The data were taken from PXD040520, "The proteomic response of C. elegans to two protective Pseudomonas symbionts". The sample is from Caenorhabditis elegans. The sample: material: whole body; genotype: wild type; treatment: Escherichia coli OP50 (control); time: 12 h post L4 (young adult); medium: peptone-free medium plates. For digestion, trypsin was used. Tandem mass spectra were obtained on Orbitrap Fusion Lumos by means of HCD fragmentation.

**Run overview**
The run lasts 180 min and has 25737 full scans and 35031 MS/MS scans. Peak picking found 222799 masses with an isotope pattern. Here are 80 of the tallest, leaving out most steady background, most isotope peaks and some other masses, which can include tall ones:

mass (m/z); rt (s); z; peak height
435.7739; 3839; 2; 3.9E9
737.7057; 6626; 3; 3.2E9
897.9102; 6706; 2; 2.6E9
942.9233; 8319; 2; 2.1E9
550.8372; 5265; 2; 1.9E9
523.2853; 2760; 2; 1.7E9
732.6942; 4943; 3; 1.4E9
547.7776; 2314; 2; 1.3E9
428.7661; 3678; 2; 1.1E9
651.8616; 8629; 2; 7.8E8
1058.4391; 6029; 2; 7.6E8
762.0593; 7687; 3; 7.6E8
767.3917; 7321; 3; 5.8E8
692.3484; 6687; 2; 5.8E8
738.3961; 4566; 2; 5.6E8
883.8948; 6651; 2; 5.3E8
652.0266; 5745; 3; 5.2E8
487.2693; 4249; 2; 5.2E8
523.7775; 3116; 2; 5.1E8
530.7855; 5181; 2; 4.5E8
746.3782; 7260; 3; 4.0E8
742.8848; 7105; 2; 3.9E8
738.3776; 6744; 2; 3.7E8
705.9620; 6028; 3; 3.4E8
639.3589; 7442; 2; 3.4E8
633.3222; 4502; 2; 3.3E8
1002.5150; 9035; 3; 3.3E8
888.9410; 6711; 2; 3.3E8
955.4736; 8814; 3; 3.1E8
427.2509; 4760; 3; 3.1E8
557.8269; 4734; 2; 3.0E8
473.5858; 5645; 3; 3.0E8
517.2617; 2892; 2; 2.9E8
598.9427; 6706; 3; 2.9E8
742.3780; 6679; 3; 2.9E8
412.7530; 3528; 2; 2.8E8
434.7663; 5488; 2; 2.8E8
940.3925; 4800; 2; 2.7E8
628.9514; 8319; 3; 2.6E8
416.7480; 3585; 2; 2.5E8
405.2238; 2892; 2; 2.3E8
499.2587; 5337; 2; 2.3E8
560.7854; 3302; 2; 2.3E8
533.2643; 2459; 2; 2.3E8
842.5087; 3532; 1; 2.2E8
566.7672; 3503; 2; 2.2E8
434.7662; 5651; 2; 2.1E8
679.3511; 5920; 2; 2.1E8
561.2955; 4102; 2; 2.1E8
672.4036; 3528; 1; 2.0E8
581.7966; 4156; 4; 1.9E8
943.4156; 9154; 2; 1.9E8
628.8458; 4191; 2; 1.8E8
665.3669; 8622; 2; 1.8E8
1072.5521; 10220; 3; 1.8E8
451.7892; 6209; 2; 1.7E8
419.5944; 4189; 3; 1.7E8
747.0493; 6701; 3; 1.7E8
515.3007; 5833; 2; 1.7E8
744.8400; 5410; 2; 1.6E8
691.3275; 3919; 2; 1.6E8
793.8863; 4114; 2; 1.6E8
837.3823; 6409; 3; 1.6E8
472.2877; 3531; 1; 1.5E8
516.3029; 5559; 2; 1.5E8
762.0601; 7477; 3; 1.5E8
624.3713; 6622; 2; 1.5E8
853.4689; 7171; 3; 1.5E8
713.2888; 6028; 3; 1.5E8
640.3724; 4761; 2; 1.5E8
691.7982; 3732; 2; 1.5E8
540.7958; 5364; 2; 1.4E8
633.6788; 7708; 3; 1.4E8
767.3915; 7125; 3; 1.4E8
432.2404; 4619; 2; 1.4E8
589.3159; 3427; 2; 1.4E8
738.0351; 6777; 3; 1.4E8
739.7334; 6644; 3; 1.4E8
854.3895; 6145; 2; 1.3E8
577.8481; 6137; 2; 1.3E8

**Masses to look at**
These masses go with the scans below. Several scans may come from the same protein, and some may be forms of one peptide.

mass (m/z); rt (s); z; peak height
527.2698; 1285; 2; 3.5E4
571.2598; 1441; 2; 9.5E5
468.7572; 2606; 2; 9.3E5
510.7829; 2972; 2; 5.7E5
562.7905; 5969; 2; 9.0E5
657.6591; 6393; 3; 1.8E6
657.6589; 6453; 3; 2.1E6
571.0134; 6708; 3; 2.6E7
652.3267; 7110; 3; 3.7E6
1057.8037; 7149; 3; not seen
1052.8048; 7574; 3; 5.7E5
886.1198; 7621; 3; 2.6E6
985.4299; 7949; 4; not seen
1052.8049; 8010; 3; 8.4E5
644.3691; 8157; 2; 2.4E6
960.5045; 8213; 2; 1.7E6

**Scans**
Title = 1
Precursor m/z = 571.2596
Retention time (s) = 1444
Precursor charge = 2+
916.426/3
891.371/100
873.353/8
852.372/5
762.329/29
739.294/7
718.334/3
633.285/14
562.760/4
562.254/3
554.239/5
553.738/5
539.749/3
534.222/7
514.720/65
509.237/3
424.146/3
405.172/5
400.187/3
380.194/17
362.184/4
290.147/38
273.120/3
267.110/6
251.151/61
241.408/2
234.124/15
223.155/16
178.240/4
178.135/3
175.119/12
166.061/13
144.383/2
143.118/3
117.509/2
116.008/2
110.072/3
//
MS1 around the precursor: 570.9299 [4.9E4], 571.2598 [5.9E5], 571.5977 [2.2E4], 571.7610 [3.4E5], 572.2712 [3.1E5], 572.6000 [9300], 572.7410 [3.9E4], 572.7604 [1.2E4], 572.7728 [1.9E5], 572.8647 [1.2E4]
Call: LHEEVEDDR
P(correct): 99%
Close rivals: nothing close
Assigned peaks:
y7+: 891.371
y8++: 514.720
b2+: 251.151
y2+: 290.147
y6+: 762.329
b3+: 380.194
a2+: 223.155
y5+: 633.285
y1+: 175.119
y7-H2O+: 873.353
y4+: 534.222
int HE: 267.110
y3+: 405.172
b7+: 852.372
b3-H2O+: 362.184
y2-NH3+: 273.120
b4+: 509.237
parent-H2O++: 562.254
immonium H: 110.072

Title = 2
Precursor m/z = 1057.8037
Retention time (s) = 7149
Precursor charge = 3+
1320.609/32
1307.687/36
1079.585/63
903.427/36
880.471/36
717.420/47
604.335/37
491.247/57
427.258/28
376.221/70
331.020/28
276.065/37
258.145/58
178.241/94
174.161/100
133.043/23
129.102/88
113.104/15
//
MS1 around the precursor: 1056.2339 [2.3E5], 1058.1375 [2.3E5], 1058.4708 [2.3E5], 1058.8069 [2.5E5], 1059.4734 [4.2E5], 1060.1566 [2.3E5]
Call: SGIC[Carbamidomethyl]DENENM[Oxidation]VTM[Oxidation]HDVLDAQYLLDTQK
P(correct): 90%
Close rivals: nothing close
Assigned peaks:
y1-H2O+: 129.102
y3+: 376.221
y9+: 1079.585
b3+: 258.145
y4+: 491.247
y6+: 717.420
int C[Carbamidomethyl]D: 276.065
y5+: 604.335
y15++: 903.427
y11+: 1307.687
y7+: 880.471
immonium C(cam): 133.043

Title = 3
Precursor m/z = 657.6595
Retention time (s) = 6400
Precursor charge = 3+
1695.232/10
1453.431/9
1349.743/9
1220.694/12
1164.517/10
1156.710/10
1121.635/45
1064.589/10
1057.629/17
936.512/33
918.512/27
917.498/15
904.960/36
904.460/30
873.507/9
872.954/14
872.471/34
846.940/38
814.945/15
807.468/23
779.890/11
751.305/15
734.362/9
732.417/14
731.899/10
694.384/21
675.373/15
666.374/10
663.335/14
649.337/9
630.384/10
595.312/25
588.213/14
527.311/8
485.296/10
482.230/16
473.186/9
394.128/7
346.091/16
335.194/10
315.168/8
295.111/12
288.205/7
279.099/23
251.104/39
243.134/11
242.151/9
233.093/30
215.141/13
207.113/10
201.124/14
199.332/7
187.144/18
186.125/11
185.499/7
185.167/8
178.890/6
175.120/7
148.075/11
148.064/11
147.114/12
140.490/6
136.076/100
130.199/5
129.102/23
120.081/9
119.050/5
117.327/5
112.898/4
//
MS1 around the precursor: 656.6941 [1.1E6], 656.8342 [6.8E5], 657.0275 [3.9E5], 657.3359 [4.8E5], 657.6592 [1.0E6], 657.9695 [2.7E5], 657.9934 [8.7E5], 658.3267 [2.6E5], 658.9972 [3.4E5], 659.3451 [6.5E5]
Call: YDDDIEVGKEIVIM[Oxidation]STK
P(correct): 99%
Close rivals: nothing close
Assigned peaks:
immonium Y: 136.076
y10+: 1121.635
a2+: 251.104
y15++: 846.940
y16++ isotope: 904.960
y8+: 936.512
y16++: 904.460
y8-H2O+: 918.512
y5+: 595.312
y1-H2O+: 129.102
y7+: 807.468
b2+: 279.099
y6+: 694.384
y10-CH4SO+: 1057.629
int DDD: 346.091
y4+: 482.230
y15-CH4SO++: 814.945
y12++: 675.373
int IE-CO: 215.141
y1+: 147.114
y11+: 1220.694
int IE: 243.134
int GK: 186.125
y12-H2O++: 666.374
y3+: 335.194
y6-CH4SO+: 630.384
b10+: 1164.517
y12+: 1349.743
int DDIE: 473.186
int GKE: 315.168
b3+: 394.128

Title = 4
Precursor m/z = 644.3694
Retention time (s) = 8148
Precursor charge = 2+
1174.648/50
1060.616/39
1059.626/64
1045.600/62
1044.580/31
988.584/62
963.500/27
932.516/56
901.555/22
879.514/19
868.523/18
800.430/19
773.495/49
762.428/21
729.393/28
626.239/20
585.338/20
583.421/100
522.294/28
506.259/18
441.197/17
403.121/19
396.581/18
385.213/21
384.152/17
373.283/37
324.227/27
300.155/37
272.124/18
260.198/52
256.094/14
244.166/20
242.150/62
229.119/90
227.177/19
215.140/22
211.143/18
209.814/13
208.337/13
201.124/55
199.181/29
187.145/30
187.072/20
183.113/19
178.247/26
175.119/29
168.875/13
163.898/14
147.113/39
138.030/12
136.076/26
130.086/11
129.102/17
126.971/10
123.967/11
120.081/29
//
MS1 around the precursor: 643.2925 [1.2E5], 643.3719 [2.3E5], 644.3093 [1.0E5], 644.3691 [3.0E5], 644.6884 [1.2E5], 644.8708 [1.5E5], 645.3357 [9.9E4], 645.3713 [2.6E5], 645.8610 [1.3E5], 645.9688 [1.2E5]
Call: LDASQW[Trp->Kynurenin]PLLLK
P(correct): 90%
Close rivals: nothing close
Assigned peaks:
y5+: 583.421
b2+: 229.119
y9+: 1059.626
y8+: 988.584
a2+: 201.124
y2+: 260.198
y10+: 1174.648
y6+: 773.495
y1+: 147.113
y3+: 373.283
b3+: 300.155
int PLL: 324.227
y7+: 901.555
y1-H2O+: 129.102
y1-NH3+: 130.086

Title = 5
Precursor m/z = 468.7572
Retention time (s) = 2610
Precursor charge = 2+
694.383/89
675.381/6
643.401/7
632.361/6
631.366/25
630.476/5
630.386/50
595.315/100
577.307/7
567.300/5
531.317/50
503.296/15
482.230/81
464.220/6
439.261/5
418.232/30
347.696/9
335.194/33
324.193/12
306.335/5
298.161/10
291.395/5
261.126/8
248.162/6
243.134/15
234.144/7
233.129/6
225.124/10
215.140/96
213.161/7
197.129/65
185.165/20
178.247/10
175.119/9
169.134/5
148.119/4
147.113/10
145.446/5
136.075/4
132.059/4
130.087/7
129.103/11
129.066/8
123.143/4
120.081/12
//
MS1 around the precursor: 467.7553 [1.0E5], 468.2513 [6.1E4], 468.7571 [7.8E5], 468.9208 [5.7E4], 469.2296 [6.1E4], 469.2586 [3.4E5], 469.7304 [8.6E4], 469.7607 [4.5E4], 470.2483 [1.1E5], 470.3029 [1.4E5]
Against scan 3, the neutral mass is about 1034.46 Da lighter. Shared peaks include that scan's y1+, y3+, y4+, y5+ and y6+.
Call: EIVIM[Oxidation]STK
P(correct): 99%
Close rivals: nothing close
Assigned peaks:
y5+: 595.315
a2+: 215.140
y6+: 694.383
y4+: 482.230
y6-CH4SO+: 630.386
y5-CH4SO+: 531.317
y3+: 335.194
y4-CH4SO+: 418.232
int IV-CO: 185.165
b2+: 243.134
b3-H2O+: 324.193
y1-H2O+: 129.103
y1+: 147.113
y5++: 298.161
b2-H2O+: 225.124
y6++: 347.696
int IM[Oxidation]: 261.126
y5-H2O+: 577.307
int IV: 213.161
y1-NH3+: 130.087
y2+: 248.162
y4-H2O+: 464.220

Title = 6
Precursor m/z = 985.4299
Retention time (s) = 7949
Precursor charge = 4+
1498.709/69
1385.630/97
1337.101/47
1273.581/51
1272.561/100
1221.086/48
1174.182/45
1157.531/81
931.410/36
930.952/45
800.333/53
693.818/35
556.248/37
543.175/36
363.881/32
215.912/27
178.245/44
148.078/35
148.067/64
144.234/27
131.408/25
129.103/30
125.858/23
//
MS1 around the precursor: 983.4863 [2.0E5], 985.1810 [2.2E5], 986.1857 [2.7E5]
Call: SGIC[Carbamidomethyl]DENEN[Deamidated]M[Oxidation]VTMHDVLDAQYLLDTQKDESYMR isolated at M+1
P(correct): 25%
Close rivals: SGIC[Carbamidomethyl]DEN[Deamidated]ENM[Oxidation]VTMHDVLDAQYLLDTQKDESYMR isolated at M+1 (confidence 25%); SGIC[Carbamidomethyl]DENENMVTM[Oxidation]HDVLDAQYLLDTQKDESYMR isolated at M+2 (confidence 20%); SGIC[Carbamidomethyl]DENENM[Oxidation]VTMHDVLDAQYLLDTQKDESYMR isolated at M+2 (confidence 20%)
Assigned peaks for the leading candidate:
y10+: 1272.561
y11+: 1385.630
y9+: 1157.531
y12+: 1498.709
y6+: 800.333
y15++: 930.952
y29+++: 1174.182
y4+: 556.248

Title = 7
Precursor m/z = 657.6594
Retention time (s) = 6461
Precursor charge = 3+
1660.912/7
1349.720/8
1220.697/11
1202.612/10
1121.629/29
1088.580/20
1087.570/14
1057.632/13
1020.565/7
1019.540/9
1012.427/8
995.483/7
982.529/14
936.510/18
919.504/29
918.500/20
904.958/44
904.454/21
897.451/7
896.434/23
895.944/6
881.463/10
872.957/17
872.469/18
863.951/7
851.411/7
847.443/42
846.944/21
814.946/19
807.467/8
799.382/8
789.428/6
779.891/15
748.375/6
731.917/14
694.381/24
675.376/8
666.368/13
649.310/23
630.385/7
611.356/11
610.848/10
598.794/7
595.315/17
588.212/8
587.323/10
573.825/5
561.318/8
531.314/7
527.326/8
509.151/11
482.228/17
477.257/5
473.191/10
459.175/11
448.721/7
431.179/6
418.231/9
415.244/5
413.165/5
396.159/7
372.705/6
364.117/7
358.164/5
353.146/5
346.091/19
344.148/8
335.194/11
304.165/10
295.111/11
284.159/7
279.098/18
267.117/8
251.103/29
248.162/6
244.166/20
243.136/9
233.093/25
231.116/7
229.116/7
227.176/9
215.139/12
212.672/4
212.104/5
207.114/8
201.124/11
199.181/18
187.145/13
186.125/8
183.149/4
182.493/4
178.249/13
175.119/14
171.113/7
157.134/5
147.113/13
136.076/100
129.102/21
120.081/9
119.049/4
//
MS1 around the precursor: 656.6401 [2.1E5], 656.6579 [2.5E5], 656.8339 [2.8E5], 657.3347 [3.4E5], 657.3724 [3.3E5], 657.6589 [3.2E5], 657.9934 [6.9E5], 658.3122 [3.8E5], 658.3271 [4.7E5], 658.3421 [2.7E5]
Same precursor as scan 3. Recurring here: that scan's y6+, y7+, y8+, y10+, y11+, y12++, y15++ and y16++.
Call: YDDDIEVGKEIVIM[Oxidation]STK
P(correct): 99%
Close rivals: nothing close
Assigned peaks:
immonium Y: 136.076
y16++ isotope: 904.958
y15++ isotope: 847.443
a2+: 251.103
y10+: 1121.629
y6+: 694.381
y16++: 904.454
y15++: 846.944
y1-H2O+: 129.102
y8-H2O+: 918.500
int DDD: 346.091
y15-CH4SO++: 814.946
b2+: 279.098
y8+: 936.510
y5+: 595.315
y4+: 482.228
y13++: 731.917
y1+: 147.113
y10-CH4SO+: 1057.632
y12-H2O++: 666.368
y3+: 335.194
y11+: 1220.697
int DDDI: 459.175
b4+: 509.151
y11++: 610.848
int DDIE: 473.191
y4-CH4SO+: 418.231
y12++: 675.376
int DDI: 344.148
y7+: 807.467
y10++: 561.318
y6-CH4SO+: 630.385
y5-CH4SO+: 531.314
y16-NH3++: 895.944
y14++: 789.428
y2+: 248.162
int DIE: 358.164

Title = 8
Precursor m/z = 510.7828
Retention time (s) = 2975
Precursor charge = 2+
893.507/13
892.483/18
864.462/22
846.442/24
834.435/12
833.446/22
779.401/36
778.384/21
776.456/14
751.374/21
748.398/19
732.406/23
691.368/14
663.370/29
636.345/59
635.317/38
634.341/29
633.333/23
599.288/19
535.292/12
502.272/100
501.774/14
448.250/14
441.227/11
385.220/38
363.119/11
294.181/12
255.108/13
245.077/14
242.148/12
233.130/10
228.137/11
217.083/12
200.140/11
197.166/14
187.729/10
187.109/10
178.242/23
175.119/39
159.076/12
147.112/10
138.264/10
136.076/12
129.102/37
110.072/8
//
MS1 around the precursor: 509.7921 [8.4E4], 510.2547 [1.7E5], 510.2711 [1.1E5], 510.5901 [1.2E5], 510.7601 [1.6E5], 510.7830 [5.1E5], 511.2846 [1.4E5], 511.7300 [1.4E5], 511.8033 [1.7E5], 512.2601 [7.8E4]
Call: RLDTFVNR
P(correct): 99%
Close rivals: nothing close
Assigned peaks:
parent-NH3++: 502.272
y5+: 636.345
y1+: 175.119
b3+: 385.220
b7+: 846.442
b6+: 732.406
b5+: 633.333
y7+: 864.462
y6+: 751.374
parent-H2O++: 501.774
int DT: 217.083
y4+: 535.292

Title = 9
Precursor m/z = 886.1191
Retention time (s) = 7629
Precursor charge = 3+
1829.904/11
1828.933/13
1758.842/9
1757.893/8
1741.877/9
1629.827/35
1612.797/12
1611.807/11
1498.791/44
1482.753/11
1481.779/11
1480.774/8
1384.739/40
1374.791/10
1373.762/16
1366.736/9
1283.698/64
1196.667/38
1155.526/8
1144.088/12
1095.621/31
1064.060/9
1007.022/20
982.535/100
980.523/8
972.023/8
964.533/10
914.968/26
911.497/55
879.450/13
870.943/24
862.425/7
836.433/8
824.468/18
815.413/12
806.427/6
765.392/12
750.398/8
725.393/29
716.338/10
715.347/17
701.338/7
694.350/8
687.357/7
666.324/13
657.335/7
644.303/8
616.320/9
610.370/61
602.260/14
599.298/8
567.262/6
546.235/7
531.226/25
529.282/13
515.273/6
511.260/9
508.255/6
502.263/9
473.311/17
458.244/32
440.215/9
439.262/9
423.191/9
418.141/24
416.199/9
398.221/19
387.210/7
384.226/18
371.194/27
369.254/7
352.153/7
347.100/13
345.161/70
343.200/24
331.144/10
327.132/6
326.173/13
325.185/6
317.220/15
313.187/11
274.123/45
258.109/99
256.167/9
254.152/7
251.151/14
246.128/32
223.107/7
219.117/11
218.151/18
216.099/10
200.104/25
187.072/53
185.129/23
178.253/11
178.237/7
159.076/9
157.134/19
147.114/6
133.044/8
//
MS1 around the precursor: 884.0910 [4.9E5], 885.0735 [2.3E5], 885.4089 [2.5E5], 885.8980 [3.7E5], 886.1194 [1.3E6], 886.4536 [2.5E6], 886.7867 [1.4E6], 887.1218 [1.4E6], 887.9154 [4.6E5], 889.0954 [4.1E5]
Call: GEAIC[Carbamidomethyl]IAIAQMNTSTIASVDHGVVAK
P(correct): 99%
Close rivals: nothing close
Assigned peaks:
y10+: 982.535
b3+: 258.109
int AIC[Carbamidomethyl]: 345.161
y13+: 1283.698
y6+: 610.370
y9+: 911.497
b2+: 187.072
int IC[Carbamidomethyl]: 274.123
y15+: 1498.791
y14+: 1384.739
y12+: 1196.667
y16+: 1629.827
int IC[Carbamidomethyl]-CO: 246.128
int AIC[Carbamidomethyl]I: 458.244
y11+: 1095.621
y7+: 725.393
b4+: 371.194
y18++: 914.968
b5+: 531.226
int AQ: 200.104
y17-NH3++: 870.943
a4+: 343.200
int AI: 185.129
y20++: 1007.022
int AI-CO: 157.134
y8+: 824.468
int AIAQ: 384.226
y2+: 218.151
b7+: 715.347
y5+: 473.311
y3+: 317.220
y17++: 879.450
y18+: 1828.933
y16-NH3+: 1612.797
y16++: 815.413
y16-H2O+: 1611.807
y15-NH3+: 1481.779
int IAQ: 313.187
y10-H2O+: 964.533
int AQM: 331.144
int NT: 216.099
int AIA: 256.167
y14-H2O+: 1366.736
a2+: 159.076
b6+: 644.303
y15-H2O+: 1480.774
immonium C(cam): 133.044
y17+: 1757.893
int IC[Carbamidomethyl]I: 387.210
int IAIA: 369.254
a7+: 687.357
y1+: 147.114

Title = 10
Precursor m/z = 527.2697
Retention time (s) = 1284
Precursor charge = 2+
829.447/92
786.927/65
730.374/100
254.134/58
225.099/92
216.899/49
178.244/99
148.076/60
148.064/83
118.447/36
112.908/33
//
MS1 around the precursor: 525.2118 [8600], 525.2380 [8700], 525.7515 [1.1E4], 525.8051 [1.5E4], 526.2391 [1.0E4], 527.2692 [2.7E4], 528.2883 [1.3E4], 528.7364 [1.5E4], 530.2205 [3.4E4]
Call: SHVTEEPVR
P(correct): 90%
Close rivals: nothing close
Assigned peaks:
y6+: 730.374
y7+: 829.447
b2+: 225.099

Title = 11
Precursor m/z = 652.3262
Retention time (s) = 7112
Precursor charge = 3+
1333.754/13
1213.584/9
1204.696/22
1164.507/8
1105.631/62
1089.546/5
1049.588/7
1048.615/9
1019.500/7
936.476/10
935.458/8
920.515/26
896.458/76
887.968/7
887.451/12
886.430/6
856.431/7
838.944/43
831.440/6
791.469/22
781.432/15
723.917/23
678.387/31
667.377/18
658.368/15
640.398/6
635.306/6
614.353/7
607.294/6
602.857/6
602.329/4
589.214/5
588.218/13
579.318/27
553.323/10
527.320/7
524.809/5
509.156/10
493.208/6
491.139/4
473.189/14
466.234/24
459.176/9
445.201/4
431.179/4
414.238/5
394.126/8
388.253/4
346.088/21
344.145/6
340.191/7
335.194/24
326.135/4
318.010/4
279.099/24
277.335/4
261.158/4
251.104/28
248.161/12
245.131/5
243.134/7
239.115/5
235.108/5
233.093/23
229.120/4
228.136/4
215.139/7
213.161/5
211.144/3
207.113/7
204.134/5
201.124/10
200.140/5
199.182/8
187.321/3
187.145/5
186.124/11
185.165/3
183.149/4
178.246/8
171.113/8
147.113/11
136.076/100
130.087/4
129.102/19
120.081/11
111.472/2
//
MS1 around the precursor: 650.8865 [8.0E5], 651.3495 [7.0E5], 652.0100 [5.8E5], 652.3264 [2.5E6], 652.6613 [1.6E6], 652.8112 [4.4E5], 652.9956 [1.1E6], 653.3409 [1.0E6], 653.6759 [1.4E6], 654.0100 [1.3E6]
Relative to scan 7, this peptide measures about 16.00 Da lighter. Recurring here: that scan's b2+, b4+, y1+, y2+ and y3+. Shifted by that mass: scan 7's y4+ to 466.234, y5+ to 579.318, y6+ to 678.387, y7+ to 791.469, y8+ to 920.515.
Call: YDDDIEVGKEIVIMSTK
P(correct): 99%
Close rivals: nothing close
Assigned peaks:
immonium Y: 136.076
y16++: 896.458
y10+: 1105.631
y15++: 838.944
y6+: 678.387
a2+: 251.104
y5+: 579.318
y8+: 920.515
y3+: 335.194
b2+: 279.099
y4+: 466.234
y13++: 723.917
y11+: 1204.696
y7+: 791.469
int DDD: 346.088
y1-H2O+: 129.102
y12++: 667.377
y14++: 781.432
y12-H2O++: 658.368
int DDIE: 473.189
y12+: 1333.754
y2+: 248.161
y16-H2O++: 887.451
y1+: 147.113
int GK: 186.124
int DI-CO: 201.124
b4+: 509.156
y10++: 553.323
int DDDI: 459.176
y9+: 1048.615
b10+: 1164.507
b3+: 394.126
int IE: 243.134
int IE-CO: 215.139
int DDI: 344.145
y11++: 602.857
int EVGK: 414.238
y9++: 524.809
int IV: 213.161
int IM: 245.131
b4-H2O+: 491.139
int DI: 229.120
y1-NH3+: 130.087
int IV-CO: 185.165

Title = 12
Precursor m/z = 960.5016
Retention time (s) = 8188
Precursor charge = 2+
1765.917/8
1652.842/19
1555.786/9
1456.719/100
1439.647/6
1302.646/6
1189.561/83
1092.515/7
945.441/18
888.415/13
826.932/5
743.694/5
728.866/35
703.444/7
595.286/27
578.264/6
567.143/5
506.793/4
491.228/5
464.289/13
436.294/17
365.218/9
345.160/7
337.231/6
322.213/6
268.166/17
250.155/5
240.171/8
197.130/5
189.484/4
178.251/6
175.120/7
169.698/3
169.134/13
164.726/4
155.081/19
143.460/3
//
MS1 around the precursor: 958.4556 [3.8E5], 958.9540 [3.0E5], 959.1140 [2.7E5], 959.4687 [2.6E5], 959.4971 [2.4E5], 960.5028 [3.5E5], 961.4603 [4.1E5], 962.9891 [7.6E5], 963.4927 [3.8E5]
Call: GPLPVPGLPFGPNVSGGSDR
P(correct): 99%
Close rivals: nothing close
Assigned peaks:
y15+: 1456.719
y12+: 1189.561
y15++: 728.866
y12++: 595.286
y17+: 1652.842
b2+: 155.081
y10+: 945.441
b3+: 268.166
a5+: 436.294
b5+: 464.289
int PV-CO: 169.134
y9+: 888.415
b4+: 365.218
y16+: 1555.786
y18+: 1765.917
a3+: 240.171
y1+: 175.120
y11+: 1092.515
y6+: 578.264
y13+: 1302.646
y17++: 826.932
y5+: 491.228
int PV: 197.130
b3-H2O+: 250.155

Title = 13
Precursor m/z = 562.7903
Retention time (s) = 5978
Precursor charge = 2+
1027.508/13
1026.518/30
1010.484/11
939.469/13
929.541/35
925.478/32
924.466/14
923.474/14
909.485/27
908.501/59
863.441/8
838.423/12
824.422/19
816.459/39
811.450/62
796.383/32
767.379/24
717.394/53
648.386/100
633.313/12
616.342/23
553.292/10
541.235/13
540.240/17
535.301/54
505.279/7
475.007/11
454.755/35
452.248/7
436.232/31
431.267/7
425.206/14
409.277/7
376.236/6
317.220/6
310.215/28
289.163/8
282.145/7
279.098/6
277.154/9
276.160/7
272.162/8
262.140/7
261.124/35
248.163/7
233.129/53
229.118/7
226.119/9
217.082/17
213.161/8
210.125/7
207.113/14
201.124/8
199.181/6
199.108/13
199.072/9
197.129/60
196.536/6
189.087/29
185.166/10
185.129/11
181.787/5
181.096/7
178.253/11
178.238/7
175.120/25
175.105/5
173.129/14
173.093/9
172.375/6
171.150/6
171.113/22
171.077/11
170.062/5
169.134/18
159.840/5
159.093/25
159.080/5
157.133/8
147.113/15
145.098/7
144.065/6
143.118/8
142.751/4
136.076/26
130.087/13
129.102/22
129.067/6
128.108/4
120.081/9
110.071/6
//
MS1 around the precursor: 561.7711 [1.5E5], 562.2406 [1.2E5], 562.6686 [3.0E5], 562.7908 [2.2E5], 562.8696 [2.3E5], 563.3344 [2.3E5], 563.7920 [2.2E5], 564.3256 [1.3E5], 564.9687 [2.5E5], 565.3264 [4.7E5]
Call: TDPYLVFNR
P(correct): 99%
Close rivals: nothing close
Assigned peaks:
y5+: 648.386
y6+: 811.450
y7+: 908.501
y4+: 535.301
y7++: 454.755
y3+: 436.232
a2+: 189.087
immonium Y: 136.076
y1+: 175.120
b2+: 217.082
immonium F: 120.081
b2-H2O+: 199.072
y2+: 289.163

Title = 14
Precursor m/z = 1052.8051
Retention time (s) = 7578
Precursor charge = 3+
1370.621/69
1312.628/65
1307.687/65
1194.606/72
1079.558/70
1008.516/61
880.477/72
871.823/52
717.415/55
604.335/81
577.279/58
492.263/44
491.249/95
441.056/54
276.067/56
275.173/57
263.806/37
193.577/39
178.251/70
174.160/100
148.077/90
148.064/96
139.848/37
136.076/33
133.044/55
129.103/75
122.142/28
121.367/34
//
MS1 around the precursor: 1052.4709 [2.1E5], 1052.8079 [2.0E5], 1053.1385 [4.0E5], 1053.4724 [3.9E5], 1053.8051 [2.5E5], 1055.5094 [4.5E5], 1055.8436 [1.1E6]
Call: SGIC[Carbamidomethyl]DENENMVTM[Oxidation]HDVLDAQYLLDTQK isolated at M+1
P(correct): 45%
Close rivals: SGIC[Carbamidomethyl]DENENM[Oxidation]VTMHDVLDAQYLLDTQK isolated at M+1 (confidence 40%)
Same sequence; the site is what is uncertain.
Assigned peaks for the leading candidate:
y4+: 491.249
y5+: 604.335
y1-H2O+: 129.103
y10+: 1194.606
y7+: 880.477
y9+: 1079.558
y11+: 1307.687
y2+: 275.173
immonium C(cam): 133.044
y6+: 717.415
immonium Y: 136.076

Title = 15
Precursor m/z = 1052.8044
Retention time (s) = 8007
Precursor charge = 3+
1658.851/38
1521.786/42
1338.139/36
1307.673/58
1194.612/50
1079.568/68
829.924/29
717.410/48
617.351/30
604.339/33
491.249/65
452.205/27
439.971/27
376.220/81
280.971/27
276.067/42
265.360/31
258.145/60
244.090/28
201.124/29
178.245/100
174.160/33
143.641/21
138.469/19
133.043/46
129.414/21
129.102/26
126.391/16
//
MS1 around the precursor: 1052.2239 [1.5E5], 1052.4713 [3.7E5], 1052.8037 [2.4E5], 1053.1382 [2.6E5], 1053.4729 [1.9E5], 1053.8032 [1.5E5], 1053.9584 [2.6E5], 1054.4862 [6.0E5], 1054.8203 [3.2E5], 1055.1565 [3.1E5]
Call: SGIC[Carbamidomethyl]DENENM[Oxidation]VTMHDVLDAQYLLDTQK isolated at M+1
P(correct): 65%
Close rivals: SGIC[Carbamidomethyl]DENENMVTM[Oxidation]HDVLDAQYLLDTQK isolated at M+1 (confidence 25%)
Same sequence; the site is what is uncertain.
Assigned peaks for the leading candidate:
y3+: 376.220
y9+: 1079.568
y4+: 491.249
b3+: 258.145
y11+: 1307.673
y10+: 1194.612
y6+: 717.410
immonium C(cam): 133.043
y13+: 1521.786
int C[Carbamidomethyl]D: 276.067
y14+: 1658.851
y5+: 604.339
y14++: 829.924
int VT: 201.124
y1-H2O+: 129.102

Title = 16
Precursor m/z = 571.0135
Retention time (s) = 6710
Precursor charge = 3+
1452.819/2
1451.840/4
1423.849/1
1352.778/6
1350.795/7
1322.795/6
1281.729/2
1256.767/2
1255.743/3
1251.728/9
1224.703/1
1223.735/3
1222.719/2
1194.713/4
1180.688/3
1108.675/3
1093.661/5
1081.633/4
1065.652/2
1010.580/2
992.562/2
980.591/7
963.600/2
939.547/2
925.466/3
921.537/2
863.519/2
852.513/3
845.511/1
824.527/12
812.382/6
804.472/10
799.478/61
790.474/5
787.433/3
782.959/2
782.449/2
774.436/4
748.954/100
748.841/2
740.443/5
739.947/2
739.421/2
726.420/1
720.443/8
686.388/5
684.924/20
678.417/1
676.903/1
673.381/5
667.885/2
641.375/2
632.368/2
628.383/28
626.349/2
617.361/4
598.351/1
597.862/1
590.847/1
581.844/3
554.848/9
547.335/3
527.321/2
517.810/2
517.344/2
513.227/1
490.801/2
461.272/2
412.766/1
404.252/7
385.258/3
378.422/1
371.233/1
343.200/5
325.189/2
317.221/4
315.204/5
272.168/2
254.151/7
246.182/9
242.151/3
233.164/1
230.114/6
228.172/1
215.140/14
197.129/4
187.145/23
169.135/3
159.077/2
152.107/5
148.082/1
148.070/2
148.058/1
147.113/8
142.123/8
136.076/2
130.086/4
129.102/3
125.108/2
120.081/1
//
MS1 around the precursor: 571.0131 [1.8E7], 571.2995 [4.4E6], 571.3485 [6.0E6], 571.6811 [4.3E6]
Call: LTGALFQRPPLISAVK
P(correct): 99%
Close rivals: nothing close
Assigned peaks:
y14++: 748.954
y15++: 799.478
y11++: 628.383
a2+: 187.145
y12++: 684.924
b2+: 215.140
y8+: 824.527
y2+: 246.182
y10++: 554.848
y13++: 720.443
y1+: 147.113
y4+: 404.252
b3-H2O+: 254.151
int TGA: 230.114
y15-H2O++: 790.474
y14-NH3++: 740.443
b4+: 343.200
a4+: 315.204
y3+: 317.221
b2-H2O+: 197.129
b11+: 1194.713
y1-NH3+: 130.086
b10+: 1081.633
y1-H2O+: 129.102
int GAL: 242.151
y11+: 1255.743
y10+: 1108.675
int TG: 159.077
y14-H2O++: 739.947
y9-NH3+: 963.600
b4-H2O+: 325.189
b15++: 782.959
y5+: 517.344
b11++: 597.862
int ISAV: 371.233
y8++: 412.766
y2-H2O+: 228.172
immonium F: 120.081

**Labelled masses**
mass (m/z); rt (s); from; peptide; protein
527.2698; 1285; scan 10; SHVTEEPVR; Activating signal cointegrator 1 complex subunit 3 (Q9XWI1)
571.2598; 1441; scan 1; LHEEVEDDR; dkc-1
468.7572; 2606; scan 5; EIVIM[Oxidation]STK; dkc-1
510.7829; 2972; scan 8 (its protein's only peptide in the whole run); RLDTFVNR; C47B2.9 (rests on one peptide)
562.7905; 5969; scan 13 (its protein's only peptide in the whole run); TDPYLVFNR; hmgs-1 (rests on one peptide)
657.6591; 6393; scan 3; YDDDIEVGKEIVIM[Oxidation]STK; dkc-1
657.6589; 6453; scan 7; YDDDIEVGKEIVIM[Oxidation]STK; dkc-1
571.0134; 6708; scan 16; LTGALFQRPPLISAVK; dkc-1
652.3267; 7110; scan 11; YDDDIEVGKEIVIMSTK; dkc-1
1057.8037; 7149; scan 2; SGIC[Carbamidomethyl]DENENM[Oxidation]VTM[Oxidation]HDVLDAQYLLDTQK; dkc-1
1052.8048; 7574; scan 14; SGIC[Carbamidomethyl]DENENMVTM[Oxidation]HDVLDAQYLLDTQK isolated at M+1 (site uncertain); dkc-1
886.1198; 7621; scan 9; GEAIC[Carbamidomethyl]IAIAQMNTSTIASVDHGVVAK; dkc-1
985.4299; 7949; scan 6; SGIC[Carbamidomethyl]DENEN[Deamidated]M[Oxidation]VTMHDVLDAQYLLDTQKDESYMR isolated at M+1 (modification uncertain); dkc-1
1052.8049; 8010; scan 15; SGIC[Carbamidomethyl]DENENM[Oxidation]VTMHDVLDAQYLLDTQK isolated at M+1 (site uncertain); dkc-1
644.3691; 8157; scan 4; LDASQW[Trp->Kynurenin]PLLLK; dkc-1
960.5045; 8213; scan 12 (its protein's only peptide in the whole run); GPLPVPGLPFGPNVSGGSDR; lon-3 (rests on one peptide)

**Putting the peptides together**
- Scans 1, 2, 3, 4, 5, 6, 7, 9, 11, 14, 15 and 16: 8 peptides of Putative H/ACA ribonucleoprotein complex subunit 4 (dkc-1, O17919). These scans cover residues 35-45, 147-155, 164-179, 239-271 and 311-353 of its 445 residues.